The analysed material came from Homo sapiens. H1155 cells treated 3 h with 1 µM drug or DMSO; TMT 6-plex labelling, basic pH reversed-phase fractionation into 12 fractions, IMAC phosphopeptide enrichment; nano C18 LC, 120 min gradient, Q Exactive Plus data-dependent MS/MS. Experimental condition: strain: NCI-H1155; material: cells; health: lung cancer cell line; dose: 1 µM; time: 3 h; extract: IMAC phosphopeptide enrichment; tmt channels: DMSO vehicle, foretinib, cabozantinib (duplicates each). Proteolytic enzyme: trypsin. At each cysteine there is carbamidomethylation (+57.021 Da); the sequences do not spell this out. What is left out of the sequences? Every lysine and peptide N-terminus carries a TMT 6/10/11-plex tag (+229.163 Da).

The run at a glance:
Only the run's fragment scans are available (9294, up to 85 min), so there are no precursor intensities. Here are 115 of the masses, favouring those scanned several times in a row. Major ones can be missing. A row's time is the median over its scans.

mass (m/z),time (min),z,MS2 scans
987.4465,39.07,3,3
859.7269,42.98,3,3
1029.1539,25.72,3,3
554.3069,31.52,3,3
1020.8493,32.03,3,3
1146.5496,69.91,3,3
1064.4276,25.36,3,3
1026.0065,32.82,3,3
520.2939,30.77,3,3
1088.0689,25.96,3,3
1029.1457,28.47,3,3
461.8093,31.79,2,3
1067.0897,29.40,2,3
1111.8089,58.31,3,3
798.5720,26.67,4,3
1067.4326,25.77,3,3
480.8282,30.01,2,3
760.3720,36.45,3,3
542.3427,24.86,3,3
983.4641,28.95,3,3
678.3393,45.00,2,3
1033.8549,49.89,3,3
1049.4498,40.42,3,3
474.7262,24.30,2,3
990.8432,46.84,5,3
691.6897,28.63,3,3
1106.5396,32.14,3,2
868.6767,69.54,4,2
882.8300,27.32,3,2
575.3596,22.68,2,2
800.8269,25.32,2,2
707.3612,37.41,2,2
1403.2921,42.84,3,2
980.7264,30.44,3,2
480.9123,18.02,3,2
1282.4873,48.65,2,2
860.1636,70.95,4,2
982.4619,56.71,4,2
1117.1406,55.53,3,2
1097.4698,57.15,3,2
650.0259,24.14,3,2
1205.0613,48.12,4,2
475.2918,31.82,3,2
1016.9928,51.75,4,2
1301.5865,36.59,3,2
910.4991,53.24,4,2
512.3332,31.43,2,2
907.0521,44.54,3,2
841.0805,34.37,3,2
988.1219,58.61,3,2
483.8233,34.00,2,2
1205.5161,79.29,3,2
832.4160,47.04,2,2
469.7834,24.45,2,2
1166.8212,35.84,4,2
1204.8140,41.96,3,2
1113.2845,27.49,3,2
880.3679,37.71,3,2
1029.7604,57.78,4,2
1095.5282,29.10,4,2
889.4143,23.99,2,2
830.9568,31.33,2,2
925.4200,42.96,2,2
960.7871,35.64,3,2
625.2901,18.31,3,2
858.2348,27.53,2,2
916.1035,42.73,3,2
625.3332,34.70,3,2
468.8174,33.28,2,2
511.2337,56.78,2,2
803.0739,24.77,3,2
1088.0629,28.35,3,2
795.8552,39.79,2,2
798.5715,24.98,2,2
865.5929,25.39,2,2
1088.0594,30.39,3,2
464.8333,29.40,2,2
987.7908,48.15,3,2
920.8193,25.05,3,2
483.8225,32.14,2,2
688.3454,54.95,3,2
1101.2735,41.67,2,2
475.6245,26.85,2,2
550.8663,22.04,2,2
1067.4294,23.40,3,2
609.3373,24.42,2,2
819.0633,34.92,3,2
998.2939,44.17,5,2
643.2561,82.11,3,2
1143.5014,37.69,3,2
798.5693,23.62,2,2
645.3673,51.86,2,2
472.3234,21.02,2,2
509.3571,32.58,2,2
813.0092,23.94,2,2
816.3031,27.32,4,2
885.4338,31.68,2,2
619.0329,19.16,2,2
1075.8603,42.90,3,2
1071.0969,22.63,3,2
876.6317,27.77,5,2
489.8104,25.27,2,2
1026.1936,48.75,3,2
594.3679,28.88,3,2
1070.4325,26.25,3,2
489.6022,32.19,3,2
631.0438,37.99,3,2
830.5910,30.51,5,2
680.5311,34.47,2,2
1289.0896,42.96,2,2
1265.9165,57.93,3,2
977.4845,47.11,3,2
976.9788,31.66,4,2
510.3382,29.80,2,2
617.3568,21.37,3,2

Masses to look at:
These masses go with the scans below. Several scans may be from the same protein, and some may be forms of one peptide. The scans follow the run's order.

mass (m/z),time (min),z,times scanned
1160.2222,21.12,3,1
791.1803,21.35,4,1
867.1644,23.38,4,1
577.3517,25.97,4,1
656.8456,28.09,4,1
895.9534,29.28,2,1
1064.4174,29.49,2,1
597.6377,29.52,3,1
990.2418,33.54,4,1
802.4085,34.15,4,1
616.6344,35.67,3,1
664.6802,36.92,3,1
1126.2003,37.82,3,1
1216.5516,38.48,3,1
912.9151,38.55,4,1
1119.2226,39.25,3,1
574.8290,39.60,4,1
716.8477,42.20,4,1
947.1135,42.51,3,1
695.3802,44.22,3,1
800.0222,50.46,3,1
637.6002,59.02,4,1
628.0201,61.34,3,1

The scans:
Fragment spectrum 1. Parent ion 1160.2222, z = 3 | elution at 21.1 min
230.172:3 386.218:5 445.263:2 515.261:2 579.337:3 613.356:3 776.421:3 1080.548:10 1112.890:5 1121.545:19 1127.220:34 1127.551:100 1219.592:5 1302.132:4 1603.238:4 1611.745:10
Putative peptide: TGGPAYGPSSDVS[+79.9663]TASETESEKREEPNR as its M+2 isotope
Confidence: doubtful
Alternatives: TGGPAYGPSSDVSTAS[+79.9663]ETESEKREEPNR as its M+2 isotope, doubtful; TGGPAYGPSSDVSTASETES[+79.9663]EKREEPNR as its M+2 isotope, doubtful; TGGPAYGPSSDVSTASET[+79.9663]ESEKREEPNR as its M+2 isotope, doubtful
Fragment annotation (first sequence): y3 = 386.22; y4 = 515.26; y7++ = 579.34; b3 = 445.26; b5 = 613.36; b6 = 776.42; b11 = 1219.59; y17-H3PO4++ = 1080.55; y22-H3PO4++ = 1302.13; intact tag = 230.17

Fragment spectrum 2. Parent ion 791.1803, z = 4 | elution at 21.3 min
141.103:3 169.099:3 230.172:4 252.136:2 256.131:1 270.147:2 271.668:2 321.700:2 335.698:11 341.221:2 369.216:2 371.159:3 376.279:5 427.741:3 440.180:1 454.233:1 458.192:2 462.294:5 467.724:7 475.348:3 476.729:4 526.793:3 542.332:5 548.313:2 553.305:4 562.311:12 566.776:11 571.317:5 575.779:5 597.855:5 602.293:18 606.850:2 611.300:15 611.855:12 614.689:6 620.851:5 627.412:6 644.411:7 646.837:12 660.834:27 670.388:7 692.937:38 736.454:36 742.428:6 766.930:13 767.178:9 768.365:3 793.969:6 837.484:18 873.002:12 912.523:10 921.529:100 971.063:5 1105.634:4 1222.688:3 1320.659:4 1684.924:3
Putative peptide: RS[+79.9663]SQPSPTAVPASDSPPTKQEVK
Confidence: tentative
Alternatives: RSS[+79.9663]QPSPTAVPASDSPPTKQEVK, tentative
Fragment annotation (first sequence): y1 = 376.28; y2 = 475.35; y7++ = 644.41; y8++ = 692.94; y8+++ = 462.29; y9++ = 736.45; y10++ = 793.97; y11++ = 837.48; y12++ = 873.00; y13++ = 921.53; y13+++ = 614.69; y14++ = 971.06; y17++ = 1105.63; b4 = 768.37; b6++ = 476.73; b8++ = 575.78; b9++ = 611.30; b10 = 1320.66; b10++ = 660.83; y13-H2O++ = 912.52; b3-H3PO4 = 542.33; b3-H3PO4++ = 271.67; b4-H3PO4 = 670.39; b4-H3PO4++ = 335.70; b6-H3PO4++ = 427.74; b6-H2O++ = 467.72; b8-H3PO4++ = 526.79; b8-H2O++ = 566.78; b9-H3PO4++ = 562.31; b9-H2O++ = 602.29; b10-H3PO4 = 1222.69; internal PA-CO = 141.10; internal PA = 169.10; internal PTA-H2O = 252.14; internal PAS = 256.13; internal PTA = 270.15; internal PTAV = 369.22; internal PASD = 371.16; internal PSPTA = 454.23; internal PASDS = 458.19; internal PSPTAV = 553.31; intact tag = 230.17

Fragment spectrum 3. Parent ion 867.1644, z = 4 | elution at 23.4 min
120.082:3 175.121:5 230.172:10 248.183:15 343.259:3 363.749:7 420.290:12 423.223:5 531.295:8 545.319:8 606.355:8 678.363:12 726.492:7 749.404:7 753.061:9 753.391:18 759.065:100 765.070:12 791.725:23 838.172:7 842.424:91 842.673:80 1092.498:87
Putative peptide: ISDSESEDPPRNQAS[+79.9663]DSENEELPKPR as its M+1 isotope
Confidence: tentative
Alternatives: ISDSESEDPPRNQASDS[+79.9663]ENEELPKPR as its M+1 isotope, tentative
Fragment annotation (first sequence): y1 = 175.12; y4 = 726.49; y4++ = 363.75; y5++ = 420.29; y8++ = 606.36; y18+++ = 791.73; b1 = 343.26; b3 = 545.32; b8 = 1092.50; p-H3PO4++++ = 842.42; intact tag = 230.17; p-H3PO4++++ isotope = 842.67

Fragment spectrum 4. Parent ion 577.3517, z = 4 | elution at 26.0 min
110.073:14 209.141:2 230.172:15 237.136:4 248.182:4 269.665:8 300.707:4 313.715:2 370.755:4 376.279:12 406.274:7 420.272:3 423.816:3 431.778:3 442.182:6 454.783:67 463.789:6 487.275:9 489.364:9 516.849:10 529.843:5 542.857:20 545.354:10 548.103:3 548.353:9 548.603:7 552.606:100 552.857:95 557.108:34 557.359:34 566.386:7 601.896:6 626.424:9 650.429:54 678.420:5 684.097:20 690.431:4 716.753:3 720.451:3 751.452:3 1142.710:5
Putative peptide: LTRPAAS[+79.9663]PAVGEKLK as its M+1 isotope
Confidence: fairly confident
Alternatives: -
Fragment annotation: y1 = 376.28; y2 = 489.36; y3++ = 423.82; y5++ = 516.85; y6++ = 566.39; y8++ = 650.43; b3++ = 300.71; b6++ = 420.27; b7-H3PO4++ = 454.78; p-H3PO4++++ = 552.61; intact tag = 230.17; p-H3PO4++++ isotope = 552.86

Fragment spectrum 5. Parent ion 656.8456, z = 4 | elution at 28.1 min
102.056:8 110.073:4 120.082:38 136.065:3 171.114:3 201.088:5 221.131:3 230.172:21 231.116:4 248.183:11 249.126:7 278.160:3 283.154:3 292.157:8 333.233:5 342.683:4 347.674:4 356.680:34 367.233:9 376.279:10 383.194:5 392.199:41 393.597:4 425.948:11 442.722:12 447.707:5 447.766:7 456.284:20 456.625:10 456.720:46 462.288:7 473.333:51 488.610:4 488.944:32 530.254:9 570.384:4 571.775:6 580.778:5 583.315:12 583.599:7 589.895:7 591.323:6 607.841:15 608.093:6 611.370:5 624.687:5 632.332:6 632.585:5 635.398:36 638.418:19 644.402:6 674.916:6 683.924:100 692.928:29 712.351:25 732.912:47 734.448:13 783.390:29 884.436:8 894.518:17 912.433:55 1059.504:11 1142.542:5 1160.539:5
Putative peptide: HSEEAEFTPPLKCS[+79.9663]PK
Confidence: confident
Alternatives: -
Fragment annotation: y1 = 376.28; y2 = 473.33; y8++ = 732.91; y8+++ = 488.94; b1 = 367.23; b3++ = 292.16; b4 = 712.35; b4++ = 356.68; b5 = 783.39; b5++ = 392.20; b6 = 912.43; b6++ = 456.72; b7 = 1059.50; b7++ = 530.25; b8++ = 580.78; y7-H3PO4++ = 635.40; y8-H3PO4++ = 683.92; y9-H3PO4++ = 734.45; b3-H2O++ = 283.15; b4-H2O++ = 347.67; b5-H2O++ = 383.19; b8-H2O = 1142.54; b8-H2O++ = 571.78; a6 = 884.44; internal EA = 201.09; internal FT-CO = 221.13; internal FT-H2O = 231.12; internal FT = 249.13; Imm-E = 102.06; Imm-H = 110.07; Imm-F = 120.08; intact tag = 230.17

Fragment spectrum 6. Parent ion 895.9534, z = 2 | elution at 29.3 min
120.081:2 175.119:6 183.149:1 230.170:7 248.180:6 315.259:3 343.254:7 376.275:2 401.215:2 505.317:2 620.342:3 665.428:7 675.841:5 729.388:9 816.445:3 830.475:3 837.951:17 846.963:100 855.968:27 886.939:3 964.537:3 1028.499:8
Putative peptide: IPRS[+79.9663]PSDLTNPER
Confidence: fairly confident
Alternatives: -
Fragment annotation: y1 = 175.12; y3 = 401.22; y6 = 729.39; y9 = 1028.50; b1 = 343.25; y12-H3PO4++ = 675.84; b4-H3PO4 = 665.43; b7-H3PO4 = 964.54; a1 = 315.26; p-H3PO4++ = 846.96; p-H2O++ = 886.94; intact tag = 230.17

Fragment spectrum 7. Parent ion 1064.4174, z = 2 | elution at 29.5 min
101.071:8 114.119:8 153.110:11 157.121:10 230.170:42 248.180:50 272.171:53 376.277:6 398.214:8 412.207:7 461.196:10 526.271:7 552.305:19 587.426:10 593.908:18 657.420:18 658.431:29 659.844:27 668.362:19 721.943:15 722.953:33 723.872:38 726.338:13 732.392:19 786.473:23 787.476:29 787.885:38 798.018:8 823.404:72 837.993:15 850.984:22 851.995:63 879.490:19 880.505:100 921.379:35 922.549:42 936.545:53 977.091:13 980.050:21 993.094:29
Putative peptide: no reliable match

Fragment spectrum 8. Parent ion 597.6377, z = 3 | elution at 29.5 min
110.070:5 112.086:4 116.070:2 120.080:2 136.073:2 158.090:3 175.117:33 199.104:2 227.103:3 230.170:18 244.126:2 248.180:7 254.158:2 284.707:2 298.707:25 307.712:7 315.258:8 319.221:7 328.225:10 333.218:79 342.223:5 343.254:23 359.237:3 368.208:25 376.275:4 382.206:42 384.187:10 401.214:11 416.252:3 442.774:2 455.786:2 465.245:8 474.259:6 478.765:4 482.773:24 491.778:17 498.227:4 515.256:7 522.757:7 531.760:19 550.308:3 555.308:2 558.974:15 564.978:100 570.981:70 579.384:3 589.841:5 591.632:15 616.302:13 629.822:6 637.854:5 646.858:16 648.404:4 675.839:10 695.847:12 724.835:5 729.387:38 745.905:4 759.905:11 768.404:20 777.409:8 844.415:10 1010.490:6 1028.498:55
Same neutral mass as scan 6, in a different charge state and at about the same time. The peaks in common include that scan's b1, y1, y3, y6 and y9.
Putative peptide: IPRS[+79.9663]PSDLTNPER
Confidence: confident
Alternatives: -
Fragment annotation: y1 = 175.12; y3 = 401.21; y4 = 515.26; y5 = 616.30; y6 = 729.39; y7 = 844.42; y9 = 1028.50; y12++ = 724.84; b1 = 343.25; b3++ = 298.71; b4++ = 382.21; b7++ = 531.76; b10++ = 695.85; y1-NH3 = 158.09; y3-NH3 = 384.19; y4-NH3 = 498.23; y9-H2O = 1010.49; y12-H3PO4++ = 675.84; b3-NH3 = 579.38; b4-H3PO4++ = 333.22; b6-H2O++ = 465.25; b7-H3PO4++ = 482.77; b7-H2O++ = 522.76; b9-H3PO4++ = 589.84; b9-H2O++ = 629.82; b10-H3PO4++ = 646.86; b12-H3PO4++ = 759.91; a1 = 315.26; p-H3PO4+++ = 564.98; p-H2O+++ = 591.63; internal PE = 227.10; Imm-R-NH3 = 112.09; intact tag = 230.17

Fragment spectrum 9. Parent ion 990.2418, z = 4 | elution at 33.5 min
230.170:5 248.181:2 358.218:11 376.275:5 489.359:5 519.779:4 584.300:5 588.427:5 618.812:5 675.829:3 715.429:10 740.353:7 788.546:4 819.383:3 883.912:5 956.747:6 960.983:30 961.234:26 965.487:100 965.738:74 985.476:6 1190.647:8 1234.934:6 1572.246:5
Putative peptide: TRLDHGEES[+79.9663]NESAESSSNWEKQESIVLK as its M+1 isotope
Confidence: leaning
Alternatives: TRLDHGEES[+79.9663]NESAESSSN[+0.9840]WEKQESIVLK, doubtful
Fragment annotation (first sequence): y1 = 376.28; y2 = 489.36; y3 = 588.43; y5 = 788.55; y17++ = 1190.65; b4 = 715.43; b4++ = 358.22; b7++ = 519.78; b8++ = 584.30; b9-H3PO4++ = 618.81; b10-H3PO4++ = 675.83; b11-H3PO4++ = 740.35; b13-H3PO4++ = 819.38; b14-H3PO4++ = 883.91; intact tag = 230.17

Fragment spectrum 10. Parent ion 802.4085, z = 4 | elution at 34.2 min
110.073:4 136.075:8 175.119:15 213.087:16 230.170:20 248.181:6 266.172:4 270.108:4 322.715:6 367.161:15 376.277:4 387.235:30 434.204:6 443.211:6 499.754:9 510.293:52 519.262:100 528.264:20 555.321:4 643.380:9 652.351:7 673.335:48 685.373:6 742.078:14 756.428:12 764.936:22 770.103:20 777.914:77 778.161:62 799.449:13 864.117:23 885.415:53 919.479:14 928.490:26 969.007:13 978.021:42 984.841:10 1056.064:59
Putative peptide: SSDPGPDIGVVEES[+79.9663]PEKGDEISLRR
Confidence: fairly confident
Alternatives: -
Fragment annotation: y1 = 175.12; y4++ = 266.17; y5++ = 322.72; y6++ = 387.24; y11++ = 764.94; y11+++ = 510.29; b3 = 519.26; b5 = 673.34; b7 = 885.42; y8-NH3 = 928.49; y9-NH3++ = 643.38; y12-H3PO4++ = 799.45; y15-H3PO4++ = 978.02; y17-H3PO4++ = 1056.06; p-H3PO4++++ = 777.91; internal DP = 213.09; internal DPG = 270.11; internal DPGP = 367.16; intact tag = 230.17; p-H3PO4++++ isotope = 778.16

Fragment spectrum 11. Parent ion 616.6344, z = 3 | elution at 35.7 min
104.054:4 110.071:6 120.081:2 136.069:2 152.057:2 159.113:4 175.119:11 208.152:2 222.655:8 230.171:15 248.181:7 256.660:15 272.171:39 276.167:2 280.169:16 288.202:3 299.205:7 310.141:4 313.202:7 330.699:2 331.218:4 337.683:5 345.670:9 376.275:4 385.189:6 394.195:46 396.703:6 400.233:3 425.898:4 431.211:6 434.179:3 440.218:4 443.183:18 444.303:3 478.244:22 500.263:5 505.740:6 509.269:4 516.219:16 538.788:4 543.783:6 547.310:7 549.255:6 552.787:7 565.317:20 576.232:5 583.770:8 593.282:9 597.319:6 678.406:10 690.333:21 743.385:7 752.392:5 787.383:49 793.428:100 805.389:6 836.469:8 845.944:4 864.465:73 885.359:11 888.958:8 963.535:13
Putative peptide: TFSLDAVPPDHS[+79.9663]PR
Confidence: confident
Alternatives: -
Fragment annotation: y1 = 175.12; y2 = 272.17; y4 = 576.23; y7 = 885.36; y7++ = 443.18; b1 = 331.22; b3 = 565.32; b4 = 678.41; b5 = 793.43; b6 = 864.47; b7 = 963.54; y5-H3PO4 = 593.28; y6-H3PO4 = 690.33; y6-H3PO4++ = 345.67; y7-H3PO4 = 787.38; y7-H3PO4++ = 394.20; y7-H2O++ = 434.18; b3-H2O = 547.31; a6 = 836.47; internal PPD = 310.14; Imm-H = 110.07; Imm-F = 120.08; intact tag = 230.17

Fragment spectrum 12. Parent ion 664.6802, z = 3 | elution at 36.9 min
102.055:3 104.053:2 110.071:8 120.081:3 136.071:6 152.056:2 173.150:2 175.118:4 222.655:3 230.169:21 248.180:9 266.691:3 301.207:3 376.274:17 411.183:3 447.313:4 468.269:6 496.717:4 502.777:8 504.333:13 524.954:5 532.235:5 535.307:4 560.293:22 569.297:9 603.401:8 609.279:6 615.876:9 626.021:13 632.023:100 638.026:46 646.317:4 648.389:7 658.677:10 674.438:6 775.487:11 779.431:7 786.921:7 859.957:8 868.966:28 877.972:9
Putative peptide: ASFLMRS[+79.9663]DTAVQK
Confidence: confident
Alternatives: -
Fragment annotation: y1 = 376.27; y2 = 504.33; y3 = 603.40; y4 = 674.44; y5 = 775.49; b1 = 301.21; b3 = 535.31; b4 = 648.39; b5 = 779.43; b6++ = 468.27; b8++ = 609.28; b7-H3PO4++ = 502.78; b8-H3PO4++ = 560.29; p-H3PO4+++ = 632.02; p-H2O+++ = 658.68; Imm-M = 104.05; Imm-F = 120.08; intact tag = 230.17

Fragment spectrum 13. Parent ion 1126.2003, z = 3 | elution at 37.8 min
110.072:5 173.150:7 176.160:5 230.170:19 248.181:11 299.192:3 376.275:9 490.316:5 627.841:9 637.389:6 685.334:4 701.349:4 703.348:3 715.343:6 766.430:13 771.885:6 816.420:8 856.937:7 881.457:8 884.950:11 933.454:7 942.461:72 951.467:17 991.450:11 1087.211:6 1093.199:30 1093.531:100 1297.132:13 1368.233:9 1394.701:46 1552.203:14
Putative peptide: S[+79.9663]QEEPKDTFEHDPSESIDEFNK as its M+1 isotope
Confidence: fairly confident
Alternatives: -
Fragment annotation: y1 = 376.28; y2 = 490.32; y3 = 637.39; y4 = 766.43; y5 = 881.46; y10 = 1394.70; b12++ = 991.45; b4-H3PO4 = 685.33; b7-H3PO4++ = 627.84; b10-H3PO4++ = 816.42; b11-H3PO4++ = 884.95; b12-H3PO4++ = 942.46; p-H3PO4+++ = 1093.20; Imm-H = 110.07; intact tag = 230.17; p-H3PO4+++ isotope = 1093.53

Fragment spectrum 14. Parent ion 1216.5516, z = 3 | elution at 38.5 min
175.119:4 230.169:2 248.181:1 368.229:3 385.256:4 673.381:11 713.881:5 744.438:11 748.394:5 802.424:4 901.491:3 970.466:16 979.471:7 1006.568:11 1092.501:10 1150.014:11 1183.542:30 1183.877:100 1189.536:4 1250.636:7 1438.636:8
Putative peptide: ARTDEVPAGGSRS[+79.9663]EAEDEDDEDYVPYVPLR as its M+1 isotope
Confidence: leaning
Alternatives: ARTDEVPAGGS[+79.9663]RSEAEDEDDEDYVPYVPLR as its M+1 isotope, doubtful
Fragment annotation (first sequence): y1 = 175.12; y3 = 385.26; y6 = 744.44; y8 = 1006.57; y10 = 1250.64; b4 = 673.38; b5 = 802.42; b6 = 901.49; b12++ = 713.88; y3-NH3 = 368.23; y26-H3PO4++ = 1438.64; b13-H3PO4++ = 748.39; b17-H3PO4++ = 970.47; b19-H3PO4++ = 1092.50; b20-H3PO4++ = 1150.01; intact tag = 230.17

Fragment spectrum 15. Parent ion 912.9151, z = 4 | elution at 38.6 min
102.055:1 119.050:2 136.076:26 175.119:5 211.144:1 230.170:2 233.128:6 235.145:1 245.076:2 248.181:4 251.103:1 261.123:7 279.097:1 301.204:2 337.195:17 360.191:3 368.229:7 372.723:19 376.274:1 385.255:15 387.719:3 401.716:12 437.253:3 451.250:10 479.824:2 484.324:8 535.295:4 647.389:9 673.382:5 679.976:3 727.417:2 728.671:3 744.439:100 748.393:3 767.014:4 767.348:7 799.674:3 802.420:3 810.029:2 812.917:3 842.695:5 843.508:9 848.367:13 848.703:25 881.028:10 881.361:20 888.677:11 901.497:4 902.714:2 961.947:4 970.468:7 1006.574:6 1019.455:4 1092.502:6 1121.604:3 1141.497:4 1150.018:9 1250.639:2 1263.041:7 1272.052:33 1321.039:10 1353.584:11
Putative peptide: ARTDEVPAGGS[+79.9663]RSEAEDEDDEDYVPYVPLR as its M+2 isotope
Confidence: tentative
Alternatives: ARTDEVPAGGSRS[+79.9663]EAEDEDDEDYVPYVPLR as its M+2 isotope, tentative
Fragment annotation (first sequence): y1 = 175.12; y3 = 385.26; y4 = 484.32; y5 = 647.39; y6 = 744.44; y6++ = 372.72; y7 = 843.51; y8 = 1006.57; y9 = 1121.60; y10 = 1250.64; b1 = 301.20; b4 = 673.38; b4++ = 337.20; b5 = 802.42; b5++ = 401.72; b6 = 901.50; b6++ = 451.25; b8++ = 535.30; b16++ = 961.95; b17++ = 1019.46; b17+++ = 679.98; b19++ = 1141.50; b20+++ = 799.67; b22++ = 1321.04; b22+++ = 881.03; y3-NH3 = 368.23; y6-NH3 = 727.42; b13-H3PO4++ = 748.39; b14-H3PO4++ = 812.92; b17-H3PO4++ = 970.47; b19-H3PO4++ = 1092.50; b20-H3PO4++ = 1150.02; b22-H3PO4++ = 1272.05; b23-H3PO4++ = 1353.58; internal PL = 211.14; internal PY-CO = 233.13; internal DE = 245.08; internal DY-CO = 251.10; internal PY = 261.12; internal DY = 279.10; internal YVP = 360.19; Imm-E = 102.06; Imm-Y = 136.08; intact tag = 230.17; b22+++ isotope = 881.36

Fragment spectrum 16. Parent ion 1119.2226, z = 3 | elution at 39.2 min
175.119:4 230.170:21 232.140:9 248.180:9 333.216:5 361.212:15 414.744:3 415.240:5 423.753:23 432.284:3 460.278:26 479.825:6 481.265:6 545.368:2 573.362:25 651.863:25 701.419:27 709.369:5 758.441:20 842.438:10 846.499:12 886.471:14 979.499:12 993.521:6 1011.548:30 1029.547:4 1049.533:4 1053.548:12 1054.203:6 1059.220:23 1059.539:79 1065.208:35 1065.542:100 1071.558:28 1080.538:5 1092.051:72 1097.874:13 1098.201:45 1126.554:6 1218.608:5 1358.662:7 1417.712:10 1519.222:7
Putative peptide: MVIQGPSS[+79.9663]PQGEAM[+15.9949]VTDVLEDQKEGR
Confidence: tentative
Alternatives: MVIQGPSSPQGEAM[+15.9949]VT[+79.9663]DVLEDQKEGR, doubtful; MVIQGPS[+79.9663]SPQGEAM[+15.9949]VTDVLEDQKEGR, doubtful
Fragment annotation (first sequence): y1 = 175.12; y2 = 232.14; y5 = 846.50; y5++ = 423.75; y6++ = 481.27; y9++ = 651.86; y10++ = 709.37; b1 = 361.21; b2 = 460.28; b3 = 573.36; b4 = 701.42; b5 = 758.44; y5-H2O++ = 414.74; y5-NH3++ = 415.24; b8-H3PO4 = 1011.55; a1 = 333.22; a2 = 432.28; a3 = 545.37; p-CH4SO+++ = 1097.87; intact tag = 230.17; p-CH4SO+++ isotope = 1098.20

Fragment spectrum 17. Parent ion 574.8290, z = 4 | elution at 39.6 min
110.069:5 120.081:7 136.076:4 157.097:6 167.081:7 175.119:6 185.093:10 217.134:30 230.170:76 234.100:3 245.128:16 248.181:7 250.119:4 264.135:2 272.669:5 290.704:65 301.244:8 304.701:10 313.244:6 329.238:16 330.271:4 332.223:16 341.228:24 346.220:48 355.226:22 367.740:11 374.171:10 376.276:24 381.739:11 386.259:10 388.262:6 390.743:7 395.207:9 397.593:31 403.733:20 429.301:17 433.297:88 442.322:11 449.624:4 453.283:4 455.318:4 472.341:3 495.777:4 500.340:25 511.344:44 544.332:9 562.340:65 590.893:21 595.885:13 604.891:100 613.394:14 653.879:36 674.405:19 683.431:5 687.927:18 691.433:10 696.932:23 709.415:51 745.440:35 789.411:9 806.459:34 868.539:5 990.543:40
Putative peptide: VLS[+79.9663]PTAAKPSPFEGK
Confidence: confident
Alternatives: -
Fragment annotation: y1 = 376.28; y2 = 433.30; y3 = 562.34; y5 = 806.46; y5++ = 403.73; y7 = 990.54; y7++ = 495.78; y8++ = 674.41; y10++ = 745.44; b1 = 329.24; b2 = 442.32; b8++ = 653.88; y3-H2O = 544.33; y3-H2O++ = 272.67; b3-H3PO4 = 511.34; b5-H2O = 789.41; b8-H3PO4++ = 604.89; b10-H3PO4++ = 696.93; a1 = 301.24; internal PS-CO = 157.10; internal PS-H2O = 167.08; internal PS = 185.09; internal PF-CO = 217.13; internal PF = 245.13; internal PFE = 374.17; internal AK = 429.30; internal KP = 455.32; internal AAK = 500.34; Imm-F = 120.08; intact tag = 230.17

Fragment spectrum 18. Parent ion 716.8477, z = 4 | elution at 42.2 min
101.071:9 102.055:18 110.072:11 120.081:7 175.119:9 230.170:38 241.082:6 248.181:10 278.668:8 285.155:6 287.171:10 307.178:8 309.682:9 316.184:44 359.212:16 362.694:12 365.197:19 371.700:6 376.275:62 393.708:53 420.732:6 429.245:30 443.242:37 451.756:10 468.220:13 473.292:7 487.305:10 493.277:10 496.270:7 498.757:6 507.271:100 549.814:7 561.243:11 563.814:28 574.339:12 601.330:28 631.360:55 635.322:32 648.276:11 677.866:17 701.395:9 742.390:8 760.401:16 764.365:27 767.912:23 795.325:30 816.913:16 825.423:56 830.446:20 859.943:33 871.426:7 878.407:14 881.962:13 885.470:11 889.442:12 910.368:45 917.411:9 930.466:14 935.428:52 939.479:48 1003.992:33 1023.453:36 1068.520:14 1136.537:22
Putative peptide: EFEENGLEKDLDEEGS[+79.9663]EK
Confidence: confident
Alternatives: -
Fragment annotation: y1 = 376.28; b1 = 359.21; b3 = 635.32; b4 = 764.37; b5 = 878.41; b6 = 935.43; b9++ = 767.91; b10++ = 825.42; b11++ = 881.96; b12++ = 939.48; b13++ = 1003.99; b14++ = 1068.52; y2-H2O = 487.31; y3-H3PO4 = 574.34; y4-H3PO4 = 631.36; y4-H3PO4++ = 316.18; y5-H3PO4 = 760.40; y6-H3PO4 = 889.44; y11-H3PO4++ = 859.94; b6-H2O = 917.41; b10-NH3++ = 816.91; b12-H2O++ = 930.47; internal NGL = 285.16; internal KD = 473.29; Imm-E = 102.06; Imm-F = 120.08; intact tag = 230.17

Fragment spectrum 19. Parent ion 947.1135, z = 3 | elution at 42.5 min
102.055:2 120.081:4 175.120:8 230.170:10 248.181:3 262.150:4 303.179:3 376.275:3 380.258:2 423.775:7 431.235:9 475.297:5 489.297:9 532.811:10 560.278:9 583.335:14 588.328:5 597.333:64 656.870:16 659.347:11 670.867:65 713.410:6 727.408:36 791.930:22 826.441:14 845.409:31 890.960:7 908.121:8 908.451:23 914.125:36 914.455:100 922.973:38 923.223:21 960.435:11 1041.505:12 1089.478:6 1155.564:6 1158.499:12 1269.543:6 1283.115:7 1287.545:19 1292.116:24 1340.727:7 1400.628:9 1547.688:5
Putative peptide: TKASMSEFLES[+79.9663]EDGEVEQQR as its M+1 isotope
Confidence: confident
Alternatives: -
Fragment annotation: y1 = 175.12; y2 = 303.18; y3 = 431.24; y4 = 560.28; y5 = 659.35; y7 = 845.41; y8 = 960.44; y9 = 1089.48; b3++ = 380.26; b4++ = 423.78; b5++ = 489.30; b6++ = 532.81; b7++ = 597.33; b8 = 1340.73; b8++ = 670.87; b9++ = 727.41; b10++ = 791.93; y10-H3PO4 = 1158.50; y11-H3PO4 = 1287.55; y12-H3PO4 = 1400.63; y13-H3PO4 = 1547.69; b7-H2O++ = 588.33; b11-H3PO4++ = 826.44; b12-H3PO4++ = 890.96; b15-H3PO4++ = 1041.51; b17-H3PO4++ = 1155.56; p-H3PO4+++ = 914.13; Imm-E = 102.06; Imm-F = 120.08; intact tag = 230.17; p-H3PO4+++ isotope = 914.46

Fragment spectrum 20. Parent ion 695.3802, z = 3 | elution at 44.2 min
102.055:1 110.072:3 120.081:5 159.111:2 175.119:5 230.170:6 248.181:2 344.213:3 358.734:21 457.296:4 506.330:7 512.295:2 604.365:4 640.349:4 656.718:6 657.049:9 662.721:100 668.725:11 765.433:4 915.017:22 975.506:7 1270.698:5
Putative peptide: NLFNQELLS[+79.9663]PSKR
Confidence: confident
Alternatives: -
Fragment annotation: y1 = 175.12; y4++ = 358.73; b1 = 344.21; b2 = 457.30; b3 = 604.37; b6 = 975.51; y7-H3PO4++ = 506.33; y11-H3PO4++ = 765.43; b9-H3PO4 = 1270.70; p-H3PO4+++ = 662.72; Imm-E = 102.06; Imm-F = 120.08; intact tag = 230.17

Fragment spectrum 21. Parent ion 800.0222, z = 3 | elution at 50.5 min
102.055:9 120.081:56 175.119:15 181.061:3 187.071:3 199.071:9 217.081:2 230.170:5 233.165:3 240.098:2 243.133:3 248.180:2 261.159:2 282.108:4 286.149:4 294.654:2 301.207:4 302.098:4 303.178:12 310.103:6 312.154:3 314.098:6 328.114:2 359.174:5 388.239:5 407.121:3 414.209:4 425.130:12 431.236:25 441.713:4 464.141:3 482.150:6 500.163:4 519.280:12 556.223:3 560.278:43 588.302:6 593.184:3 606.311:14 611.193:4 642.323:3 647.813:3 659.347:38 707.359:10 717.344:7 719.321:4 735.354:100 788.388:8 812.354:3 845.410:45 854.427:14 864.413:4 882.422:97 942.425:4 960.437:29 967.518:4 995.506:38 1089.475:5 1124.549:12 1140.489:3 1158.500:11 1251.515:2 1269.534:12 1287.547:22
Putative peptide: ASM[+15.9949]SEFLES[+79.9663]EDGEVEQQR as its M+2 isotope
Confidence: leaning
Alternatives: ASM[+15.9949]S[+79.9663]EFLESEDGEVEQQR as its M+2 isotope, doubtful
Fragment annotation (first sequence): y1 = 175.12; y2 = 303.18; y3 = 431.24; y4 = 560.28; y5 = 659.35; y6 = 788.39; y7 = 845.41; y8 = 960.44; y9 = 1089.48; b1 = 301.21; b2 = 388.24; y2-NH3 = 286.15; y3-NH3 = 414.21; y5-NH3 = 642.32; y8-H2O = 942.43; y10-H3PO4 = 1158.50; y11-H3PO4 = 1287.55; internal GE = 187.07; internal SE-H2O = 199.07; internal SE = 217.08; internal FL-CO = 233.17; internal LE = 243.13; internal FL = 261.16; internal EDG = 302.10; Imm-E = 102.06; Imm-F = 120.08; intact tag = 230.17

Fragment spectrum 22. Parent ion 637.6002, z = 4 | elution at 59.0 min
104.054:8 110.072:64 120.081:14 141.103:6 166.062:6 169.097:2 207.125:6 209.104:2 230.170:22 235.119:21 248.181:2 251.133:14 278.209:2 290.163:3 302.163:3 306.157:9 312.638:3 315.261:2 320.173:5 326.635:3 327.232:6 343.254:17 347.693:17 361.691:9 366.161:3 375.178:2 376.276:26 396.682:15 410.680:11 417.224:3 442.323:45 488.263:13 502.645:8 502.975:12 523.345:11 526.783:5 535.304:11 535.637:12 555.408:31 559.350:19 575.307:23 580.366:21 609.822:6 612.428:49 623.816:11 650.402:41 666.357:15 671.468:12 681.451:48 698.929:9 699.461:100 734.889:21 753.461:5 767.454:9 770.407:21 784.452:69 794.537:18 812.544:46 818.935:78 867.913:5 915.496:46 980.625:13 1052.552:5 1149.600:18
Putative peptide: LVIGSLPAHLS[+79.9663]PHMFGGFK as its M+1 isotope
Confidence: confident
Alternatives: -
Fragment annotation: y1 = 376.28; y2 = 523.35; y3 = 580.37; y5 = 784.45; y6 = 915.50; y7 = 1052.55; y7++ = 526.78; y8 = 1149.60; y8++ = 575.31; b1 = 343.25; b2 = 442.32; b3 = 555.41; b4 = 612.43; b5 = 699.46; b6 = 812.54; b8 = 980.63; b9++ = 559.35; y9-H3PO4++ = 609.82; y10-H3PO4++ = 666.36; y11-H3PO4++ = 734.89; y12-H3PO4++ = 770.41; y13-H3PO4++ = 818.94; b5-H2O = 681.45; b6-H2O = 794.54; b11-H3PO4++ = 650.40; b12-H3PO4++ = 698.93; b13-H3PO4++ = 767.45; a1 = 315.26; a5 = 671.47; internal PA-CO = 141.10; internal PA = 169.10; internal PH-CO = 207.13; internal AH = 209.10; internal PH = 235.12; internal PAH = 306.16; internal PHM = 366.16; Imm-M = 104.05; Imm-H = 110.07; Imm-F = 120.08; intact tag = 230.17

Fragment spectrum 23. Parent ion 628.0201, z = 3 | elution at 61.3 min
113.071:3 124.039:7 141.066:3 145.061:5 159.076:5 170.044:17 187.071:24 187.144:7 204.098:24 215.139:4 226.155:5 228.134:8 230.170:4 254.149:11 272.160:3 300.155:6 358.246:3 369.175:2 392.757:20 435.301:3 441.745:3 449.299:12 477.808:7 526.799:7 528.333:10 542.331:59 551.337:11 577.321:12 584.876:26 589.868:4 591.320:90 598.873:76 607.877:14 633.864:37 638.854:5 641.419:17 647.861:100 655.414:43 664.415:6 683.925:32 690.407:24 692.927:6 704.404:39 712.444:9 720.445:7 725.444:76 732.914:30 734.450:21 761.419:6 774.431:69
Putative peptide: KQS[+79.9663]LGELIGTLNA
Confidence: confident
Alternatives: -
Fragment annotation: y2 = 204.10; b2++ = 358.25; b3++ = 441.75; b5++ = 526.80; b6++ = 591.32; b7++ = 647.86; b8++ = 704.40; b9++ = 732.91; y2-NH3 = 187.07; y3-NH3 = 300.16; b3-H3PO4++ = 392.76; b4-H3PO4++ = 449.30; b5-H3PO4++ = 477.81; b6-H3PO4++ = 542.33; b7-H3PO4++ = 598.87; b7-H2O++ = 638.85; b8-H3PO4++ = 655.41; b9-H3PO4++ = 683.93; b10-H3PO4++ = 734.45; b10-H2O++ = 774.43; internal GT-H2O = 141.07; internal GT = 159.08; internal TL-CO = 187.14; internal TL = 215.14; internal LN = 228.13; internal IGT-H2O = 254.15; internal IGT = 272.16; intact tag = 230.17

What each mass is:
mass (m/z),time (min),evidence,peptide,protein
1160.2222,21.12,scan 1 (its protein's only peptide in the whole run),TGGPAYGPSSDVS[+79.9663]TASETESEKREEPNR as its M+2 isotope (only a guess),"FXR2, if the peptide is right (rests on one peptide)"
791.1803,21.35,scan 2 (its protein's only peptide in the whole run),RS[+79.9663]SQPSPTAVPASDSPPTKQEVK (site uncertain),MAP7D1 (rests on one peptide)
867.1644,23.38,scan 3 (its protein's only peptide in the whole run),ISDSESEDPPRNQAS[+79.9663]DSENEELPKPR as its M+1 isotope (site uncertain),IWS1 (rests on one peptide)
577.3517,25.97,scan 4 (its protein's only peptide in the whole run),LTRPAAS[+79.9663]PAVGEKLK as its M+1 isotope,CLASRP (rests on one peptide)
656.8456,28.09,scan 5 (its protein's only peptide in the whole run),HSEEAEFTPPLKCS[+79.9663]PK,POLR1F (rests on one peptide)
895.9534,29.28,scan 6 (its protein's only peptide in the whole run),IPRS[+79.9663]PSDLTNPER,PDE4C (rests on one peptide)
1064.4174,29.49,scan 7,no label,-
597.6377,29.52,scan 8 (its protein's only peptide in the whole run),IPRS[+79.9663]PSDLTNPER,PDE4C (rests on one peptide)
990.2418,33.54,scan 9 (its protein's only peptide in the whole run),TRLDHGEES[+79.9663]NESAESSSNWEKQESIVLK as its M+1 isotope (uncertain),SMARCAD1 (rests on one peptide)
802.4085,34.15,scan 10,SSDPGPDIGVVEES[+79.9663]PEKGDEISLRR,TICRR
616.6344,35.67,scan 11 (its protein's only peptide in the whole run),TFSLDAVPPDHS[+79.9663]PR,RTKN (rests on one peptide)
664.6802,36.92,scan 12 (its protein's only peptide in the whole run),ASFLMRS[+79.9663]DTAVQK,GAB2 (rests on one peptide)
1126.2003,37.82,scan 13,S[+79.9663]QEEPKDTFEHDPSESIDEFNK as its M+1 isotope,BCLAF1
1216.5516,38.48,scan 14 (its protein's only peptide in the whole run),ARTDEVPAGGSRS[+79.9663]EAEDEDDEDYVPYVPLR as its M+1 isotope (site uncertain),DDX41 (rests on one peptide)
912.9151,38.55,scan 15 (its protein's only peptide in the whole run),ARTDEVPAGGS[+79.9663]RSEAEDEDDEDYVPYVPLR as its M+2 isotope (site uncertain),DDX41 (rests on one peptide)
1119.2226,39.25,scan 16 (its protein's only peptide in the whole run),MVIQGPSS[+79.9663]PQGEAM[+15.9949]VTDVLEDQKEGR (site uncertain),TP53BP1 (rests on one peptide)
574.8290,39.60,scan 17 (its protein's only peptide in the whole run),VLS[+79.9663]PTAAKPSPFEGK,PPP1R10 (rests on one peptide)
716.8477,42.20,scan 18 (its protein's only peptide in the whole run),EFEENGLEKDLDEEGS[+79.9663]EK,HTATSF1 (rests on one peptide)
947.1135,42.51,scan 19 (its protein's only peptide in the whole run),TKASMSEFLES[+79.9663]EDGEVEQQR as its M+1 isotope,SUZ12 (rests on one peptide)
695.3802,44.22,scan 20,NLFNQELLS[+79.9663]PSKR,TICRR
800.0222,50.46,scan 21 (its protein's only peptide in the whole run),ASM[+15.9949]SEFLES[+79.9663]EDGEVEQQR as its M+2 isotope (site uncertain),SUZ12 (rests on one peptide)
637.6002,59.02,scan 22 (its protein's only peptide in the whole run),LVIGSLPAHLS[+79.9663]PHMFGGFK as its M+1 isotope,ZNRF2 (rests on one peptide)
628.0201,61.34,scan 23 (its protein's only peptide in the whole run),KQS[+79.9663]LGELIGTLNA,TPI1 (rests on one peptide)

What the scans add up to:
- Scans 10 and 20: 2 peptides of Treslin (TICRR, Q7Z2Z1). These scans cover residues 915-927 and 988-1012 of its 1910 residues.
- Scans 19 and 21: 2 peptides of Polycomb protein SUZ12 (SUZ12, Q15022). These scans cover residues 536-555 of its 739 residues.